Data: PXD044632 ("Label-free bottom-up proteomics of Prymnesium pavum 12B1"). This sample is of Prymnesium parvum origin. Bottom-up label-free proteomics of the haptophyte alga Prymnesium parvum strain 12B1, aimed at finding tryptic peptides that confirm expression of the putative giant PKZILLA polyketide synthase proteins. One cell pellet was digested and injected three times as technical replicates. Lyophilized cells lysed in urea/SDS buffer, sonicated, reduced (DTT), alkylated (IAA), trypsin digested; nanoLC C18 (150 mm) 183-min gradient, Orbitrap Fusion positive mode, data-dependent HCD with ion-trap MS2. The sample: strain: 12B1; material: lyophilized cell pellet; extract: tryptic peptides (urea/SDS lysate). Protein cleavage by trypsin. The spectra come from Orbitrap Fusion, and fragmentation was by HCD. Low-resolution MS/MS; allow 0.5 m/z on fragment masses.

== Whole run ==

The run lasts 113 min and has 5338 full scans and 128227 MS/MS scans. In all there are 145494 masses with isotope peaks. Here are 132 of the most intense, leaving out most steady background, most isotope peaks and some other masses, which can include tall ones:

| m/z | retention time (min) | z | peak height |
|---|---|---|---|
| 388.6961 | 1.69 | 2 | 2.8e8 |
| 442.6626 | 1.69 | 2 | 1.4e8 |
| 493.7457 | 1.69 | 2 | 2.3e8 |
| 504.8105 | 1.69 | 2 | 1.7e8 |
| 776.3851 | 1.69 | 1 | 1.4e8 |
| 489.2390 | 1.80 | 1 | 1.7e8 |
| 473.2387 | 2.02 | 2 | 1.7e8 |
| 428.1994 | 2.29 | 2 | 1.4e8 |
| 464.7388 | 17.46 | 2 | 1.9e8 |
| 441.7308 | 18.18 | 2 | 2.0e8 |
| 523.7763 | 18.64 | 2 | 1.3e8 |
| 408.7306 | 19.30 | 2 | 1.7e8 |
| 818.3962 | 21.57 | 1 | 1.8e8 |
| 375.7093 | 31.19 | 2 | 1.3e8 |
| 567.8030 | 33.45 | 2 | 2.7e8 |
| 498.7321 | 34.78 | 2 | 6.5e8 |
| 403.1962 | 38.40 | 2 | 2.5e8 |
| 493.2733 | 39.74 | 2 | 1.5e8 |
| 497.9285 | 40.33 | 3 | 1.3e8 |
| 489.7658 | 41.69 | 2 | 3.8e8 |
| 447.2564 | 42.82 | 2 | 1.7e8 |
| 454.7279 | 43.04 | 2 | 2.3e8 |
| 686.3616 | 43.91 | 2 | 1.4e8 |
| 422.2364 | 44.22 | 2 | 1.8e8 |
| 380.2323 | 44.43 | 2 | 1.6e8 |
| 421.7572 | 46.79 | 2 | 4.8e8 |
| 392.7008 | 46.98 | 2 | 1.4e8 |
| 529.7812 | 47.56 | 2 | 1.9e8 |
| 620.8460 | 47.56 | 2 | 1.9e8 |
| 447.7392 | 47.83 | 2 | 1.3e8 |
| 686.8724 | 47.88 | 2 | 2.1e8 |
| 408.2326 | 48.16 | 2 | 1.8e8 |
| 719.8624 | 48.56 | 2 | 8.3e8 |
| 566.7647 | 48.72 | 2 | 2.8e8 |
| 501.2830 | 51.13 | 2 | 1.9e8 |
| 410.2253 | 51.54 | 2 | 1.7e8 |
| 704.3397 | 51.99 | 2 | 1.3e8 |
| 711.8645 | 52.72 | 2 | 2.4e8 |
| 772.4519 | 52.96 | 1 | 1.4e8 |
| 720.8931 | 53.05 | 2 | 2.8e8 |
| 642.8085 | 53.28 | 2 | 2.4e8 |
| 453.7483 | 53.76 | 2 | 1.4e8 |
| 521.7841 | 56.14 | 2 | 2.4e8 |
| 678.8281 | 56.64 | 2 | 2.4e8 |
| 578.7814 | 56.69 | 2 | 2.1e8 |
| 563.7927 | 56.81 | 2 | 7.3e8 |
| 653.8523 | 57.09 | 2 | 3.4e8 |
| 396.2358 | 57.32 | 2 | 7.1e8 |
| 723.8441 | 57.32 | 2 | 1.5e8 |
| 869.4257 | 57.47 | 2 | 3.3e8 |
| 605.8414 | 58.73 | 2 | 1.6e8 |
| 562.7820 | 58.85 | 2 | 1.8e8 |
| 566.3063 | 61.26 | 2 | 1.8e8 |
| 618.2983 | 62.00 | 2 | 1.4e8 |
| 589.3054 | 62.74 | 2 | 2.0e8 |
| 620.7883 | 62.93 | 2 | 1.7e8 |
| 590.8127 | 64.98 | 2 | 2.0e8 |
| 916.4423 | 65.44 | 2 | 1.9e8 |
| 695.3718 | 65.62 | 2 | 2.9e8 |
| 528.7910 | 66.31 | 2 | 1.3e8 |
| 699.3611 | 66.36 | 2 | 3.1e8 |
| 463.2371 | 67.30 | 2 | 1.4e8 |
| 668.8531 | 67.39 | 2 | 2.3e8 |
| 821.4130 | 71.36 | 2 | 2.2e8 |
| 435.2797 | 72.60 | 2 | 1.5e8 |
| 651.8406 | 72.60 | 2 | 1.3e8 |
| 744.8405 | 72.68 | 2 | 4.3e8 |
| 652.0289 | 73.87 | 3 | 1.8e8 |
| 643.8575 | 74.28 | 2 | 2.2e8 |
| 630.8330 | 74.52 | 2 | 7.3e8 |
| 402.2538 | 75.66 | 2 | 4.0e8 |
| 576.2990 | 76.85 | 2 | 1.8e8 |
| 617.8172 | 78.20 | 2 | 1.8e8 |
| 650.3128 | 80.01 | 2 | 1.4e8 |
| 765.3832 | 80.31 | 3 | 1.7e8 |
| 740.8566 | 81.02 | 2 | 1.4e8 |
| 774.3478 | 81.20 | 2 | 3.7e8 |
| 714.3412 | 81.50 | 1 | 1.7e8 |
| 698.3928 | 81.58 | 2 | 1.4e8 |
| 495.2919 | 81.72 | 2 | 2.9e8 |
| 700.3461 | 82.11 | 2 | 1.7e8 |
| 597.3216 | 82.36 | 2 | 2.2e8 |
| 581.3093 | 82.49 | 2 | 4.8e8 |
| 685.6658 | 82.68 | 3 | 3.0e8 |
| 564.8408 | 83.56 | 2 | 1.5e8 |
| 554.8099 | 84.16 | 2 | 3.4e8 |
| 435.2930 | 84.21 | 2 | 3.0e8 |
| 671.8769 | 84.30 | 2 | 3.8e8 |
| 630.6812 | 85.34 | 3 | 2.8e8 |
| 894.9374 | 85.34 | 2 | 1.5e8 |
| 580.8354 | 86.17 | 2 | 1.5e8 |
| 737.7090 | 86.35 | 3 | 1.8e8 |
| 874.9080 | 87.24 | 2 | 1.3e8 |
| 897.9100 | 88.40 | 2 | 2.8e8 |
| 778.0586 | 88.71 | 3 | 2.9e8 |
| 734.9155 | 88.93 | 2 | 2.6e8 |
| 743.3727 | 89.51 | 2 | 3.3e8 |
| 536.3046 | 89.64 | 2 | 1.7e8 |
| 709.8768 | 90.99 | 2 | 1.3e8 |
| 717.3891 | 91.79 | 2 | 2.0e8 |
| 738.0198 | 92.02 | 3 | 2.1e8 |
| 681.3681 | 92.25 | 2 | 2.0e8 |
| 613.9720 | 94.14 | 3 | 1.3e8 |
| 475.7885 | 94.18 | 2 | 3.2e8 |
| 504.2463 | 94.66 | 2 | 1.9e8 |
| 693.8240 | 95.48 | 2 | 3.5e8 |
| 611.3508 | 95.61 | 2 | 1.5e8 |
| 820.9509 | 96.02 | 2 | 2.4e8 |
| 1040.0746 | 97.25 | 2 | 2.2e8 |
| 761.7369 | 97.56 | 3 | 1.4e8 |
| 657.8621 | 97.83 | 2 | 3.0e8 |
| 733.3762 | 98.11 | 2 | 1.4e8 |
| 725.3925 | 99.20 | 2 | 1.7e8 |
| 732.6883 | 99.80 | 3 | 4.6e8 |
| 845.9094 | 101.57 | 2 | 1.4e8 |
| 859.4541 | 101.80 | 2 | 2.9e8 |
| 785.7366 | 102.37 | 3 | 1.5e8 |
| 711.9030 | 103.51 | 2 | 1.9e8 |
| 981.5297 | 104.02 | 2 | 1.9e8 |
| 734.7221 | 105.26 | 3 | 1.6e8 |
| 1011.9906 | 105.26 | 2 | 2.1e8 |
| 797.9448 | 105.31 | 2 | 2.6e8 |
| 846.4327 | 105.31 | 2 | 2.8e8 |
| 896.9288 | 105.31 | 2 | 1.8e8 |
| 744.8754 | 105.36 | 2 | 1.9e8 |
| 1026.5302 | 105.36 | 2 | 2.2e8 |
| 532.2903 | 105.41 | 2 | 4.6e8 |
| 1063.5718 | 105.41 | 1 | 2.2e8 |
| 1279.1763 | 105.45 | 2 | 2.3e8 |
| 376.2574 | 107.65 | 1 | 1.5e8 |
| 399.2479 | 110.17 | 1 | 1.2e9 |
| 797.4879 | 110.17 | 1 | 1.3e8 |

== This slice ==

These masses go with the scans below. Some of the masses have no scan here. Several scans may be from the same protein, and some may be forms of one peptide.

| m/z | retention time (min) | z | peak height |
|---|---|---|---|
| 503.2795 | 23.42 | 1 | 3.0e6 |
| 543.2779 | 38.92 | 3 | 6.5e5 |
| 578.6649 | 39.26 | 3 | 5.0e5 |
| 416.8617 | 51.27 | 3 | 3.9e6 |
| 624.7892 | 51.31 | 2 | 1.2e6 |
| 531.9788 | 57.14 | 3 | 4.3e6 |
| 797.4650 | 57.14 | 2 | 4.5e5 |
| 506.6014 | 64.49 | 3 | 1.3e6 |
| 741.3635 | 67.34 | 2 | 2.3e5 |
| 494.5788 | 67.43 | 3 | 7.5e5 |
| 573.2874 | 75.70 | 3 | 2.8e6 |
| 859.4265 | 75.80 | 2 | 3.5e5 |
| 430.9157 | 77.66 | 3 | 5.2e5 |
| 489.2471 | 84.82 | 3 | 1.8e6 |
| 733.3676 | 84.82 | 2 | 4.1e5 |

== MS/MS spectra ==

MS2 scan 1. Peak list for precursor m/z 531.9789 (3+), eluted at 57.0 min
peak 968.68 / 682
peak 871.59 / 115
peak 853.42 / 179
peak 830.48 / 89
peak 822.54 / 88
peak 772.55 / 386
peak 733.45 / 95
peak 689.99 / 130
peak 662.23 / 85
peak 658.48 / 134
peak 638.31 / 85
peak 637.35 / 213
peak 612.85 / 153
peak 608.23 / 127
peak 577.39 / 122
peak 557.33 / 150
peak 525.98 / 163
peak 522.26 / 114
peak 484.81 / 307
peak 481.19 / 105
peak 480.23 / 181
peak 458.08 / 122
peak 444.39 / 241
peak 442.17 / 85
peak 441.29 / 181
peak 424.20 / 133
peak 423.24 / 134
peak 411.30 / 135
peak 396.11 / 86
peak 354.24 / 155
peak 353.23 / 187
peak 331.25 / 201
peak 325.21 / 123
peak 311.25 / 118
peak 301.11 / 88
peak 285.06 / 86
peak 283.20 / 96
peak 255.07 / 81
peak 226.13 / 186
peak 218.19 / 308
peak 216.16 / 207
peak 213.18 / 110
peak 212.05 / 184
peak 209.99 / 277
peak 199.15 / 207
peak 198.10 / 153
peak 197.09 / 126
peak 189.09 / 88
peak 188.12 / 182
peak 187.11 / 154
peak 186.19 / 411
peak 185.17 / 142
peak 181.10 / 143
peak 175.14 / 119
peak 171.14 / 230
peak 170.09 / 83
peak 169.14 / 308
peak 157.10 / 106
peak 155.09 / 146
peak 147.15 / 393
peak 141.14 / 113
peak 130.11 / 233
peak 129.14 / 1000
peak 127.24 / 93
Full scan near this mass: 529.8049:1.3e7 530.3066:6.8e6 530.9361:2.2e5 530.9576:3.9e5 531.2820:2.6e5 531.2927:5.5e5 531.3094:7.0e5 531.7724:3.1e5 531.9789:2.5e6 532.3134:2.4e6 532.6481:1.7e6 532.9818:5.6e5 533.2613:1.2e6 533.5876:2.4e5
Ions assigned:
147.15	y1
218.19	y2
331.25	y3
444.39	y4
557.33	y5
658.48	y6
772.55	y7
871.59	y8
968.68	y9
484.81	y9^2
577.39	y11^2
612.85	y12^2
689.99	y14^2
733.45	y15^2
216.16	b2
441.29	b5
822.54	b9
129.14	y1-H2O
198.10	b2-H2O
199.15	b2-NH3
423.24	b5-H2O
480.23	b6-H2O
188.12	a2
353.23	b4-NH3 or b8-H2O^2
Best match: QSGPAGKPVNTLLLAK
Reliability: 99%
Next best: none
Protein: Succinate--CoA ligase [ADP-forming] subunit beta, mitochondrial (AB1Y20_012621, A0AB34IL53)

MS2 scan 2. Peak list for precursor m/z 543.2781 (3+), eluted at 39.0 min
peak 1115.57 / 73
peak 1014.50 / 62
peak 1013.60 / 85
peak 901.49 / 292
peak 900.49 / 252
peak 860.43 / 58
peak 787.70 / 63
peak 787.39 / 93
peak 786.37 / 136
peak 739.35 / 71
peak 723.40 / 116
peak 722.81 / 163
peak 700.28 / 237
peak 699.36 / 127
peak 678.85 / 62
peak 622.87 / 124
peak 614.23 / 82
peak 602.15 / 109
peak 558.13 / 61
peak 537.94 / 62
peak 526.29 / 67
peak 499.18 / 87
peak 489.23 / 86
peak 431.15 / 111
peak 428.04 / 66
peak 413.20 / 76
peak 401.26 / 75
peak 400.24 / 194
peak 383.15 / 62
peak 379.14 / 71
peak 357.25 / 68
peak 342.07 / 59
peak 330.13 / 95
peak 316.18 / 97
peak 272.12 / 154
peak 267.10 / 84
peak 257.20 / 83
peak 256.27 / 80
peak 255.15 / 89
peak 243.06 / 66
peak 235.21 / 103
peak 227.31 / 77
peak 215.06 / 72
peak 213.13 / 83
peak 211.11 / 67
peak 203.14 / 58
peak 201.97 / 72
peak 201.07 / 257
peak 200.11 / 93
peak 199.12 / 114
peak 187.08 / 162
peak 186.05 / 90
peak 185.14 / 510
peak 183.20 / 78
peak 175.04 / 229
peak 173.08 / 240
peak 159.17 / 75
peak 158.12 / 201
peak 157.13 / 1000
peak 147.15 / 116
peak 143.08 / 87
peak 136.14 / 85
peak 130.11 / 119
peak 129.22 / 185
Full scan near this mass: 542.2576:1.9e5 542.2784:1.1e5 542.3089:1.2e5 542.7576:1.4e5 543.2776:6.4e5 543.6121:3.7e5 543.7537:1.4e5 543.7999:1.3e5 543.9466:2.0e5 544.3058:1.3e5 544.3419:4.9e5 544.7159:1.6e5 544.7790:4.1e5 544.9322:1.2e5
Ions assigned: none made
Best match: not identified

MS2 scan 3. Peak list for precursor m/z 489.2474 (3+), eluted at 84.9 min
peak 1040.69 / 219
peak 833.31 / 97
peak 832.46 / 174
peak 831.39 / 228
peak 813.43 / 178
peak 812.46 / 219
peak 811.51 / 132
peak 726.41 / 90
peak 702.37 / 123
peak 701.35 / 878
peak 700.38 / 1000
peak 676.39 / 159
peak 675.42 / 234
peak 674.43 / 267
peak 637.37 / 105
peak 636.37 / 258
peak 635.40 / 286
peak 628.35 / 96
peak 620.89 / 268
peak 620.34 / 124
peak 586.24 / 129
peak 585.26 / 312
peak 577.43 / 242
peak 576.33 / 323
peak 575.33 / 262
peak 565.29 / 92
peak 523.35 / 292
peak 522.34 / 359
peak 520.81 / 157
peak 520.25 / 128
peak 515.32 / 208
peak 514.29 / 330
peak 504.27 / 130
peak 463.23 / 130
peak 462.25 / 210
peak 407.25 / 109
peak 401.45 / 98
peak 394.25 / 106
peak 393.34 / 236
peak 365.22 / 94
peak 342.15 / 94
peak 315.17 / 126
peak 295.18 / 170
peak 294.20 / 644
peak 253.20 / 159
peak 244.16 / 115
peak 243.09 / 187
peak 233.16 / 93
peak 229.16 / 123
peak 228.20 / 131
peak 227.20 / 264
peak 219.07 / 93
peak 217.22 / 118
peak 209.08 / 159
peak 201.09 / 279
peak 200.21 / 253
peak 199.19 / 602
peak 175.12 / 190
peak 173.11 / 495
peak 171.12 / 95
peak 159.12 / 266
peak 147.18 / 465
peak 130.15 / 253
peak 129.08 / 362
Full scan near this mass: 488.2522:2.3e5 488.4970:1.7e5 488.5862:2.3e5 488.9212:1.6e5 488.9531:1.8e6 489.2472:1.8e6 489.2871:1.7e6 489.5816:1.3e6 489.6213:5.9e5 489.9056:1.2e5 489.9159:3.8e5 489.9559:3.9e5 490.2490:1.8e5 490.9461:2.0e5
Ions assigned:
147.18	y1
294.20	y2
393.34	y3
522.34	y4
635.40	y5
514.29	b4
585.26	b5
700.38	b6
831.39	b7
129.08	y1-H2O
504.27	y4-H2O
253.20	b2-NH3
407.25	b7-H2O^2
586.24	b5+i
Best match: LREDADMLEVFK
Reliability: 99%
Next best: none
Protein: Alternative oxidase (AB1Y20_011788, A0AB34IJH2)

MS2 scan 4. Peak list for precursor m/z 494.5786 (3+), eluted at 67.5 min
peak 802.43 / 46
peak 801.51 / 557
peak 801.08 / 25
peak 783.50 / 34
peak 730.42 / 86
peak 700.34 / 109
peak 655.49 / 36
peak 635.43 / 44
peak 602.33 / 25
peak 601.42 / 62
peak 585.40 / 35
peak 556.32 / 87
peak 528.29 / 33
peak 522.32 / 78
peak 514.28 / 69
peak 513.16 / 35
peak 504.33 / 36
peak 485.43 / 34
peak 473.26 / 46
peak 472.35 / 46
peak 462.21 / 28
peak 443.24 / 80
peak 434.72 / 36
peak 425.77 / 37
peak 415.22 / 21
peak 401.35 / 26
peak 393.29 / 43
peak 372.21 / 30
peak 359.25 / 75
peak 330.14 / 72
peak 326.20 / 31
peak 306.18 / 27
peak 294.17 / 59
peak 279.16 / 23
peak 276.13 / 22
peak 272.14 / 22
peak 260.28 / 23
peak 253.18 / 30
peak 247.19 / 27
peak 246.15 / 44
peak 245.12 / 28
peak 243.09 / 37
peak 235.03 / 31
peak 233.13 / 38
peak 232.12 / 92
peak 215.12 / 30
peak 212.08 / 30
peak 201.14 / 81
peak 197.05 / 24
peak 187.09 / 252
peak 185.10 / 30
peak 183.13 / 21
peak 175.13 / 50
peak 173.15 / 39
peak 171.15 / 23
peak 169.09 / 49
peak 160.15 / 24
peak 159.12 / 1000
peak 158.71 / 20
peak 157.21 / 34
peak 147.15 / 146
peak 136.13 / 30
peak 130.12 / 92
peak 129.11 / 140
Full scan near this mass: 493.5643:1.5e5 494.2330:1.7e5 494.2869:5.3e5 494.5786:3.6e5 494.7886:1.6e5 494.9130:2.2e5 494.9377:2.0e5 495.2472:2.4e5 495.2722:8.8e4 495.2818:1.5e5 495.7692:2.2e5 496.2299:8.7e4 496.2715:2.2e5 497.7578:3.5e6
Against scan 3, the neutral mass is about 15.99 Da heavier. Recurring here: that scan's b4, b5, b6, y1, y2, y3, y4 and y5.
Ions assigned:
147.15	y1
294.17	y2
393.29	y3
522.32	y4
635.43	y5
514.28	b4
585.40	b5
700.34	b6
129.11	y1-H2O
504.33	y4-H2O
Best match: LREDADM(ox)LEVFK
Reliability: 90%
Next best: none
Protein: Alternative oxidase (AB1Y20_011788, A0AB34IJH2)

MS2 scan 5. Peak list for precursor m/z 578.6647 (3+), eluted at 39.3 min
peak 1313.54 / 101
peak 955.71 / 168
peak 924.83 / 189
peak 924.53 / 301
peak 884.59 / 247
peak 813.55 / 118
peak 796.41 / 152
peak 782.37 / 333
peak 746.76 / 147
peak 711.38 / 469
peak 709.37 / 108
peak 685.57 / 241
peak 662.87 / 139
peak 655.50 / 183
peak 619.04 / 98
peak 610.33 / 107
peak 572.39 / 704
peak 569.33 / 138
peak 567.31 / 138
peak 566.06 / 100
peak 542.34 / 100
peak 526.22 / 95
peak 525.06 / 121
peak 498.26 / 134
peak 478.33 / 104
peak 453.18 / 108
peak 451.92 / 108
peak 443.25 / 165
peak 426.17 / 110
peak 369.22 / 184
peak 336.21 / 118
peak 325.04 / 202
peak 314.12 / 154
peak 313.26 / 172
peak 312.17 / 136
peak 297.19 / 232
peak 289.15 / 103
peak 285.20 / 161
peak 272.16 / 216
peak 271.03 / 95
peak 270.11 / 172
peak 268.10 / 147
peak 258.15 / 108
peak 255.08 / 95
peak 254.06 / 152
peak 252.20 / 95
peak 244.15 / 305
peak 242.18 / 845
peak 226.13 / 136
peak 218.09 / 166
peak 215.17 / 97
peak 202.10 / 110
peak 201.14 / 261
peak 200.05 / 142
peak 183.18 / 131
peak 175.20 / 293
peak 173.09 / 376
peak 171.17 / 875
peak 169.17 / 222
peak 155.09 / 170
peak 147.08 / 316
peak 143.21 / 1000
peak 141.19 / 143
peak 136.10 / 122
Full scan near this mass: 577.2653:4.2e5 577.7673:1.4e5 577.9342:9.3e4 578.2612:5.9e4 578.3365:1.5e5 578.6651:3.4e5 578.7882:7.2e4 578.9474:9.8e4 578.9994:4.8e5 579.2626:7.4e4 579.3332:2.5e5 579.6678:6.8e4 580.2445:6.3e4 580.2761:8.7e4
Ions assigned:
147.08	y1
218.09	y2
289.15	y3
655.50	y7
924.53	y10
662.87	y15^2
711.38	y16^2
782.37	y18^2
171.17	b2
242.18	b3
313.26	b4
201.14	y2-NH3
272.16	y3-NH3
143.21	a2
285.20	a4
Best match: AVAAPAGGSKPTAPVAVAAK
Reliability: 90%
Next best: none
Protein: PPM-type phosphatase domain-containing protein (AB1Y20_021369, A0AB34JIH8)

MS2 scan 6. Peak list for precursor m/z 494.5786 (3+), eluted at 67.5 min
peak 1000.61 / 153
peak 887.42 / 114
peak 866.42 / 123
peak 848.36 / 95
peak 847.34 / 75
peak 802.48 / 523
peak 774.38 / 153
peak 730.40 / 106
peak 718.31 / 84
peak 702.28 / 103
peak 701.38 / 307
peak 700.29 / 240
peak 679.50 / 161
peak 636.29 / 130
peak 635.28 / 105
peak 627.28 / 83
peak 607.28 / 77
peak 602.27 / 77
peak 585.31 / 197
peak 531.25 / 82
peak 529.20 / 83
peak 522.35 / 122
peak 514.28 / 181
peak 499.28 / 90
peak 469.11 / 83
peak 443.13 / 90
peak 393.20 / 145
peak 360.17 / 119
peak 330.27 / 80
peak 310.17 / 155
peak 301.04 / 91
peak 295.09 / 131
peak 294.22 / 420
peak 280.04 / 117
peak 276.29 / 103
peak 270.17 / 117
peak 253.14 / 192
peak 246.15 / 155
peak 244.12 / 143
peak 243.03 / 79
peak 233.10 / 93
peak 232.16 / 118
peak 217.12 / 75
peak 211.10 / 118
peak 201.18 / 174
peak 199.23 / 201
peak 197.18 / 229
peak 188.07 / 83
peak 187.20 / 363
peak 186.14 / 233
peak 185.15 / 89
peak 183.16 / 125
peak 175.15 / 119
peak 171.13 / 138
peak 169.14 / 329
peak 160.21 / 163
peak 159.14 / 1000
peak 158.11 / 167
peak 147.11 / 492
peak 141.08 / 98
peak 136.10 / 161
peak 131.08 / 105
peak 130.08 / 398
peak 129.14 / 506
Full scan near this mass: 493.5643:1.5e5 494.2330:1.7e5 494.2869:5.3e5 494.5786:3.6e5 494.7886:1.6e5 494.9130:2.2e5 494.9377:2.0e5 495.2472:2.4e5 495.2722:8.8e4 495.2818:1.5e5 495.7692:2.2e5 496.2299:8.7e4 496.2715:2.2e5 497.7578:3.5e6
The same precursor as scan 4 and at about the same time. Shared peaks include scan 4's b4, b5, b6, y1, y2, y3, y4 and y5.
Ions assigned:
147.11	y1
294.22	y2
393.20	y3
197.18	y3^2
522.35	y4
635.28	y5
607.28	y10^2
270.17	b2
514.28	b4
585.31	b5
700.29	b6
847.34	b7
129.14	y1-H2O
253.14	b2-NH3
Best match: LREDADM(ox)LEVFK
Reliability: 99%
Next best: none
Protein: Alternative oxidase (AB1Y20_011788, A0AB34IJH2)

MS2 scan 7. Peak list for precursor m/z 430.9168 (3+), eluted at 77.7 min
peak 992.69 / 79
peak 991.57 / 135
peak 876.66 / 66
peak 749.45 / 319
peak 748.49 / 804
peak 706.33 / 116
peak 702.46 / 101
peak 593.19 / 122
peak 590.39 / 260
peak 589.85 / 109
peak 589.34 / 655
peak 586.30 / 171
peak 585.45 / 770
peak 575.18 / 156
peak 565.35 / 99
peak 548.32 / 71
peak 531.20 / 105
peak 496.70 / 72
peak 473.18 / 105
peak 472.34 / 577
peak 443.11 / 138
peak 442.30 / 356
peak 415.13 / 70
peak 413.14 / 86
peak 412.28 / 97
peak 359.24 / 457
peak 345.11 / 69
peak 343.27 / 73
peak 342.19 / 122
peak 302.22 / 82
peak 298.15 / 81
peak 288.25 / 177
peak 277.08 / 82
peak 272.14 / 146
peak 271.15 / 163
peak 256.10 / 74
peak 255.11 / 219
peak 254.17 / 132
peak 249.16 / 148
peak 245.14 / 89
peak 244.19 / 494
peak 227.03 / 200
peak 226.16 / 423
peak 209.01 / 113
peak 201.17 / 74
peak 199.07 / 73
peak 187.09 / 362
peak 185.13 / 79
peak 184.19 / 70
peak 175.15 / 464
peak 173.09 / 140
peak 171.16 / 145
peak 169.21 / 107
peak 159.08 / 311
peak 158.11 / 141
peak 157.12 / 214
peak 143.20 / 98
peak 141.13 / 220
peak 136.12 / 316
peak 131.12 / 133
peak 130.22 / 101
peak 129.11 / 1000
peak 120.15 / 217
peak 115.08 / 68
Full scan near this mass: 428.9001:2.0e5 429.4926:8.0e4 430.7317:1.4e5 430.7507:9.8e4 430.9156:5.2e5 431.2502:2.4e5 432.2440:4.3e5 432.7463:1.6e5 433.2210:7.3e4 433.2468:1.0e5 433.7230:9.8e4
Ions assigned:
175.15	y1
288.25	y2
359.24	y3
472.34	y4
585.45	y5
748.49	y6
876.66	y7
991.57	y8
589.34	y10^2
171.16	b2
415.13	b4
706.33	b6
157.12	y1-H2O
271.15	y2-NH3
342.19	y3-NH3
143.20	a2
136.12	imm(Y)
473.18	y4+i
586.30	y5+i
749.45	y6+i
992.69	y8+i
Best match: IGEDKYLLALR
Reliability: 99%
Next best: none
Protein: Methionine aminopeptidase 2 (AB1Y20_006615, A0AB34J162)

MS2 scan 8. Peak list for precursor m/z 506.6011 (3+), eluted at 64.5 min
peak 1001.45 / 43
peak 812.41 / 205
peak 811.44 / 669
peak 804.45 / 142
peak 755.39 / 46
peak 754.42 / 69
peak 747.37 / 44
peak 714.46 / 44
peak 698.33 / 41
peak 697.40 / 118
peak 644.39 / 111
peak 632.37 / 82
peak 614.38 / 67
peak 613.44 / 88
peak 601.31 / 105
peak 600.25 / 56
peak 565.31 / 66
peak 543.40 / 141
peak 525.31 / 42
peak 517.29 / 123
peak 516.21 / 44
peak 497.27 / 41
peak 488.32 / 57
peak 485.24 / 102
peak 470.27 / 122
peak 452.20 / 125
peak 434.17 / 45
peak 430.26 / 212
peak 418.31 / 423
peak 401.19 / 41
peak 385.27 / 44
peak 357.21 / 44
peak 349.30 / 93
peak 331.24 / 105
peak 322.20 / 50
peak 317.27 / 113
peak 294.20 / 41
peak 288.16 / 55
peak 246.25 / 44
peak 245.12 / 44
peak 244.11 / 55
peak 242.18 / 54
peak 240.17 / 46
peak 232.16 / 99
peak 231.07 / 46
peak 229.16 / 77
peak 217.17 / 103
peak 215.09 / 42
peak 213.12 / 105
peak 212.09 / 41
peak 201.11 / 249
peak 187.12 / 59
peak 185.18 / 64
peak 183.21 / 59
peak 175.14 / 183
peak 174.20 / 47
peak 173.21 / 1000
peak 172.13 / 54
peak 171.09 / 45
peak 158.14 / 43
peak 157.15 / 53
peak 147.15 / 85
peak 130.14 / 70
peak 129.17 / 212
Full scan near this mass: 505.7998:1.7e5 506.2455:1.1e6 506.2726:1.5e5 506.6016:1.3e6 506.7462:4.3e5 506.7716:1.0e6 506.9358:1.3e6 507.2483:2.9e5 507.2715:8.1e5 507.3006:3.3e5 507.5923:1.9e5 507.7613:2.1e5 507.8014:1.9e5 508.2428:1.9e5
Ions assigned:
175.14	y1
317.27	y3
418.31	y4
517.29	y5
632.37	y6
747.37	y7
804.45	y8
242.18	b2
357.21	b3
470.27	b4
714.46	b6
1001.45	b9
157.15	y1-H2O
229.16	y2-NH3
401.19	y4-NH3
697.40	b6-NH3
754.42	b7-NH3
601.31	b5 or b11^2
698.33	b6-NH3+i
Best match: IKDIMIGDDVTAAR
Reliability: 99%
Next best: none
Protein: Actin-related protein 2 (AB1Y20_006427, A0AB34J371)

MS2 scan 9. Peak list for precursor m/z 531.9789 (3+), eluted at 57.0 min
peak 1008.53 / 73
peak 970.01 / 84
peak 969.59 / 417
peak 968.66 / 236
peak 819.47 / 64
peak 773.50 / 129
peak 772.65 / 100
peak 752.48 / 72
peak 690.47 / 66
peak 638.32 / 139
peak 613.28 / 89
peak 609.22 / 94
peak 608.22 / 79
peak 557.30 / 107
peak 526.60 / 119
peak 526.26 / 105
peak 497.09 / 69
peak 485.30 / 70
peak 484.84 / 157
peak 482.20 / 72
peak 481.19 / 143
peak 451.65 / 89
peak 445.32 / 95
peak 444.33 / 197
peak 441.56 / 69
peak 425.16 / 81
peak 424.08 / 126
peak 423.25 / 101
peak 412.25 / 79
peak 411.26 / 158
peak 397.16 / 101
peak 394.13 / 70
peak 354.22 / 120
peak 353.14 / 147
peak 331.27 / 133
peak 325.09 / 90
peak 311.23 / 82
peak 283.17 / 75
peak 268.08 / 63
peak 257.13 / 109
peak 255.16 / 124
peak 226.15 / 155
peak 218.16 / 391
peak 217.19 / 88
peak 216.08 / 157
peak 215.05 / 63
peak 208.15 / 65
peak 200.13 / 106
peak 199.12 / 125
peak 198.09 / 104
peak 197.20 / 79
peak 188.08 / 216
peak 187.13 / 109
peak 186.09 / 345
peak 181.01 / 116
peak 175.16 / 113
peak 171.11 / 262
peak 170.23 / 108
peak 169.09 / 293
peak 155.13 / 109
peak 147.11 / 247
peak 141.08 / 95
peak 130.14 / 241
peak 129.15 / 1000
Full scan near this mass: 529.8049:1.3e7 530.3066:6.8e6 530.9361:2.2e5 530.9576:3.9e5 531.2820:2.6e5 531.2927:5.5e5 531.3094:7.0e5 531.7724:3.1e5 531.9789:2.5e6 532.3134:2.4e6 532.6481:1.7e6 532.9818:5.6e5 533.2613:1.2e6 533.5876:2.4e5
Same precursor as scan 1 and at about the same time. Recurring here: scan 1's b2, y1, y2, y3, y4, y5, y9 and y9^2.
Ions assigned:
147.11	y1
218.16	y2
331.27	y3
444.33	y4
557.30	y5
968.66	y9
484.84	y9^2
441.56	y13^3
216.08	b2
186.09	b4^2
129.15	y1-H2O
198.09	b2-H2O
199.12	b2-NH3
255.16	b3-H2O
423.25	b5-H2O
481.19	b6-NH3
608.22	b7-H2O
188.08	a2
353.14	b4-NH3 or b8-H2O^2
526.26	precursor-H2O^3
Best match: QSGPAGKPVNTLLLAK
Reliability: 99%
Next best: none
Protein: Succinate--CoA ligase [ADP-forming] subunit beta, mitochondrial (AB1Y20_012621, A0AB34IL53)

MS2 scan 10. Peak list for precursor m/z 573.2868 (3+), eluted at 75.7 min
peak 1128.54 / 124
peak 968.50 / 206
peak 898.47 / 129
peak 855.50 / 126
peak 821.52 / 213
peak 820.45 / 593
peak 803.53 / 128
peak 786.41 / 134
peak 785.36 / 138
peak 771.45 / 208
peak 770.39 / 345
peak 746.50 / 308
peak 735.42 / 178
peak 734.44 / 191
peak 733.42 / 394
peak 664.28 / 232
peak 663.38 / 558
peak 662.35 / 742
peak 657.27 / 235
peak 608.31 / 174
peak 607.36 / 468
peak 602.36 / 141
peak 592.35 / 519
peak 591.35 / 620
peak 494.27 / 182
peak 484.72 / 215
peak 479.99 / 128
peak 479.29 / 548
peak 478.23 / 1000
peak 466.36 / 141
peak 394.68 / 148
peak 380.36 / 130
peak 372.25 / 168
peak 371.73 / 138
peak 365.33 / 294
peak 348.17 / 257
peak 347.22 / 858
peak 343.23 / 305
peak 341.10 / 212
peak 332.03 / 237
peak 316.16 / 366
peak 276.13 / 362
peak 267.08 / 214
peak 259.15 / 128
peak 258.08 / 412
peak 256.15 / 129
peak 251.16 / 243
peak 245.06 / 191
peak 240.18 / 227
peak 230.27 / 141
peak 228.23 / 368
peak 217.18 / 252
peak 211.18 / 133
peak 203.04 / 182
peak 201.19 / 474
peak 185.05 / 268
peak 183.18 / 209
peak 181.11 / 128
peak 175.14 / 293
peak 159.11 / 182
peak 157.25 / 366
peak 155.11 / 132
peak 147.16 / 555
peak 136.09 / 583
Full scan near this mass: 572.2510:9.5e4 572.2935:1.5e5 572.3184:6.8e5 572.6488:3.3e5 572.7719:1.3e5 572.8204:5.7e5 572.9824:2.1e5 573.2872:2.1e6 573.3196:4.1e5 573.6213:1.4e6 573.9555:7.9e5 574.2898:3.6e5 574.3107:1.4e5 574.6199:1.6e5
Ions assigned:
147.16	y1
276.13	y2
347.22	y3
478.23	y4
591.35	y5
662.35	y6
733.42	y7
820.45	y8
228.23	b2
341.10	b3
607.36	b5
770.39	b6
898.47	b7
211.18	b2-NH3
968.50	b8-NH3
136.09	imm(Y)
608.31	b5+i
734.44	y7+i
771.45	b6+i
821.52	y8+i
Best match: LNLHEYQSAALMAEK
Reliability: 99%
Next best: none
Protein: Succinate--CoA ligase [ADP-forming] subunit beta, mitochondrial (AB1Y20_012621, A0AB34IL53)

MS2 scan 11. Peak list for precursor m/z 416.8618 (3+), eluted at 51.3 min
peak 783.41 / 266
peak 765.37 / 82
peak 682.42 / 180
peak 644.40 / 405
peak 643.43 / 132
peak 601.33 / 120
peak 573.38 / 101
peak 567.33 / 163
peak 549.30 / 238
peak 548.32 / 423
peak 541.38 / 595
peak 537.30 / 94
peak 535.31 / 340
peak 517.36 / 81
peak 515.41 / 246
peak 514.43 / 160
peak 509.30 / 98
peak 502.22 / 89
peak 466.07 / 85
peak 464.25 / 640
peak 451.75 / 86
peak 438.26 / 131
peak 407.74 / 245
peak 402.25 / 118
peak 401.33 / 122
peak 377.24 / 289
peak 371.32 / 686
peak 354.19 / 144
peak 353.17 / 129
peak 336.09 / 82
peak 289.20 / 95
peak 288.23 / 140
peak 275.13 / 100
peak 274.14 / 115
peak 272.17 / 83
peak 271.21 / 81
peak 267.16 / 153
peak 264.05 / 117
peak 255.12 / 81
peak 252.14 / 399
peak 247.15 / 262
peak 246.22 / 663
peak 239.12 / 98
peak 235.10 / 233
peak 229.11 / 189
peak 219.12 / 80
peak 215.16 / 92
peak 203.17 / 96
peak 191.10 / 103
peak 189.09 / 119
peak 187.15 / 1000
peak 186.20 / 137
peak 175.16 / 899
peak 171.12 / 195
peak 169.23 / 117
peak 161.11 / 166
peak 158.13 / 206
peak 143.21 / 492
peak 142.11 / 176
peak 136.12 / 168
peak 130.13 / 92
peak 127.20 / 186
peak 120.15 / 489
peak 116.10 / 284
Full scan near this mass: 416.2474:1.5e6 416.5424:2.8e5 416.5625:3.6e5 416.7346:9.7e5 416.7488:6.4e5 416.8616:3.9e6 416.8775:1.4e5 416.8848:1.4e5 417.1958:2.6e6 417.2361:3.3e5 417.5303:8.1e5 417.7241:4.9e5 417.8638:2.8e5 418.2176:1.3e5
Ions assigned:
175.16	y1
246.22	y2
377.24	y3
464.25	y4
535.31	y5
682.42	y6
783.41	y7
215.16	b2
502.22	b9^2
158.13	y1-NH3
187.15	a2
438.26	a4
567.33	b5 or y10^2
120.15	imm(F)
Best match: DVNHTFASMAR
Reliability: 99%
Next best: none
Protein: Alternative oxidase (AB1Y20_011788, A0AB34IJH2)

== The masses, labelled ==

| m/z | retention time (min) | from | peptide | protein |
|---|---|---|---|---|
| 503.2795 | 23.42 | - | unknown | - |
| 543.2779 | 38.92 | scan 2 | unknown | - |
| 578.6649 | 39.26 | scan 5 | AVAAPAGGSKPTAPVAVAAK | PPM-type phosphatase domain-containing protein (A0AB34JIH8) |
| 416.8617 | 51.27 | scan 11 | DVNHTFASMAR | Alternative oxidase (A0AB34IJH2) |
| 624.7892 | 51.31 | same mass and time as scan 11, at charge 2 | DVNHTFASMAR | Alternative oxidase (A0AB34IJH2) |
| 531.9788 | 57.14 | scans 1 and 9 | QSGPAGKPVNTLLLAK | Succinate--CoA ligase [ADP-forming] subunit beta, mitochondrial (A0AB34IL53) |
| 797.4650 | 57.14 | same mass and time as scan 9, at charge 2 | QSGPAGKPVNTLLLAK | Succinate--CoA ligase [ADP-forming] subunit beta, mitochondrial (A0AB34IL53) |
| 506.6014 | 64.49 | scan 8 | IKDIMIGDDVTAAR | Actin-related protein 2 (A0AB34J371) |
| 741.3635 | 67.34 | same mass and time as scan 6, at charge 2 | LREDADM(ox)LEVFK | Alternative oxidase (A0AB34IJH2) |
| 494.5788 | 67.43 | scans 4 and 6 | LREDADM(ox)LEVFK | Alternative oxidase (A0AB34IJH2) |
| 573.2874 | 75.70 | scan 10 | LNLHEYQSAALMAEK | Succinate--CoA ligase [ADP-forming] subunit beta, mitochondrial (A0AB34IL53) |
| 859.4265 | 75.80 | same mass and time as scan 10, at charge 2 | LNLHEYQSAALMAEK | Succinate--CoA ligase [ADP-forming] subunit beta, mitochondrial (A0AB34IL53) |
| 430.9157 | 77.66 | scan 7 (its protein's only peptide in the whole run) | IGEDKYLLALR | Methionine aminopeptidase 2 (A0AB34J162) (rests on one peptide) |
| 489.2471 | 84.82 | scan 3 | LREDADMLEVFK | Alternative oxidase (A0AB34IJH2) |
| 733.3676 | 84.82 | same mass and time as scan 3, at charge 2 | LREDADMLEVFK | Alternative oxidase (A0AB34IJH2) |

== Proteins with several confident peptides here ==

- Scans 1, 9 and 10: 2 peptides of Succinate--CoA ligase [ADP-forming] subunit beta, mitochondrial (AB1Y20_012621, A0AB34IL53). These scans cover residues 19-33 and 109-124 of its 408 residues.
- Scans 3, 4, 6 and 11: 2 peptides of Alternative oxidase (AB1Y20_011788, A0AB34IJH2). These scans cover residues 261-272 and 283-293 of its 339 residues.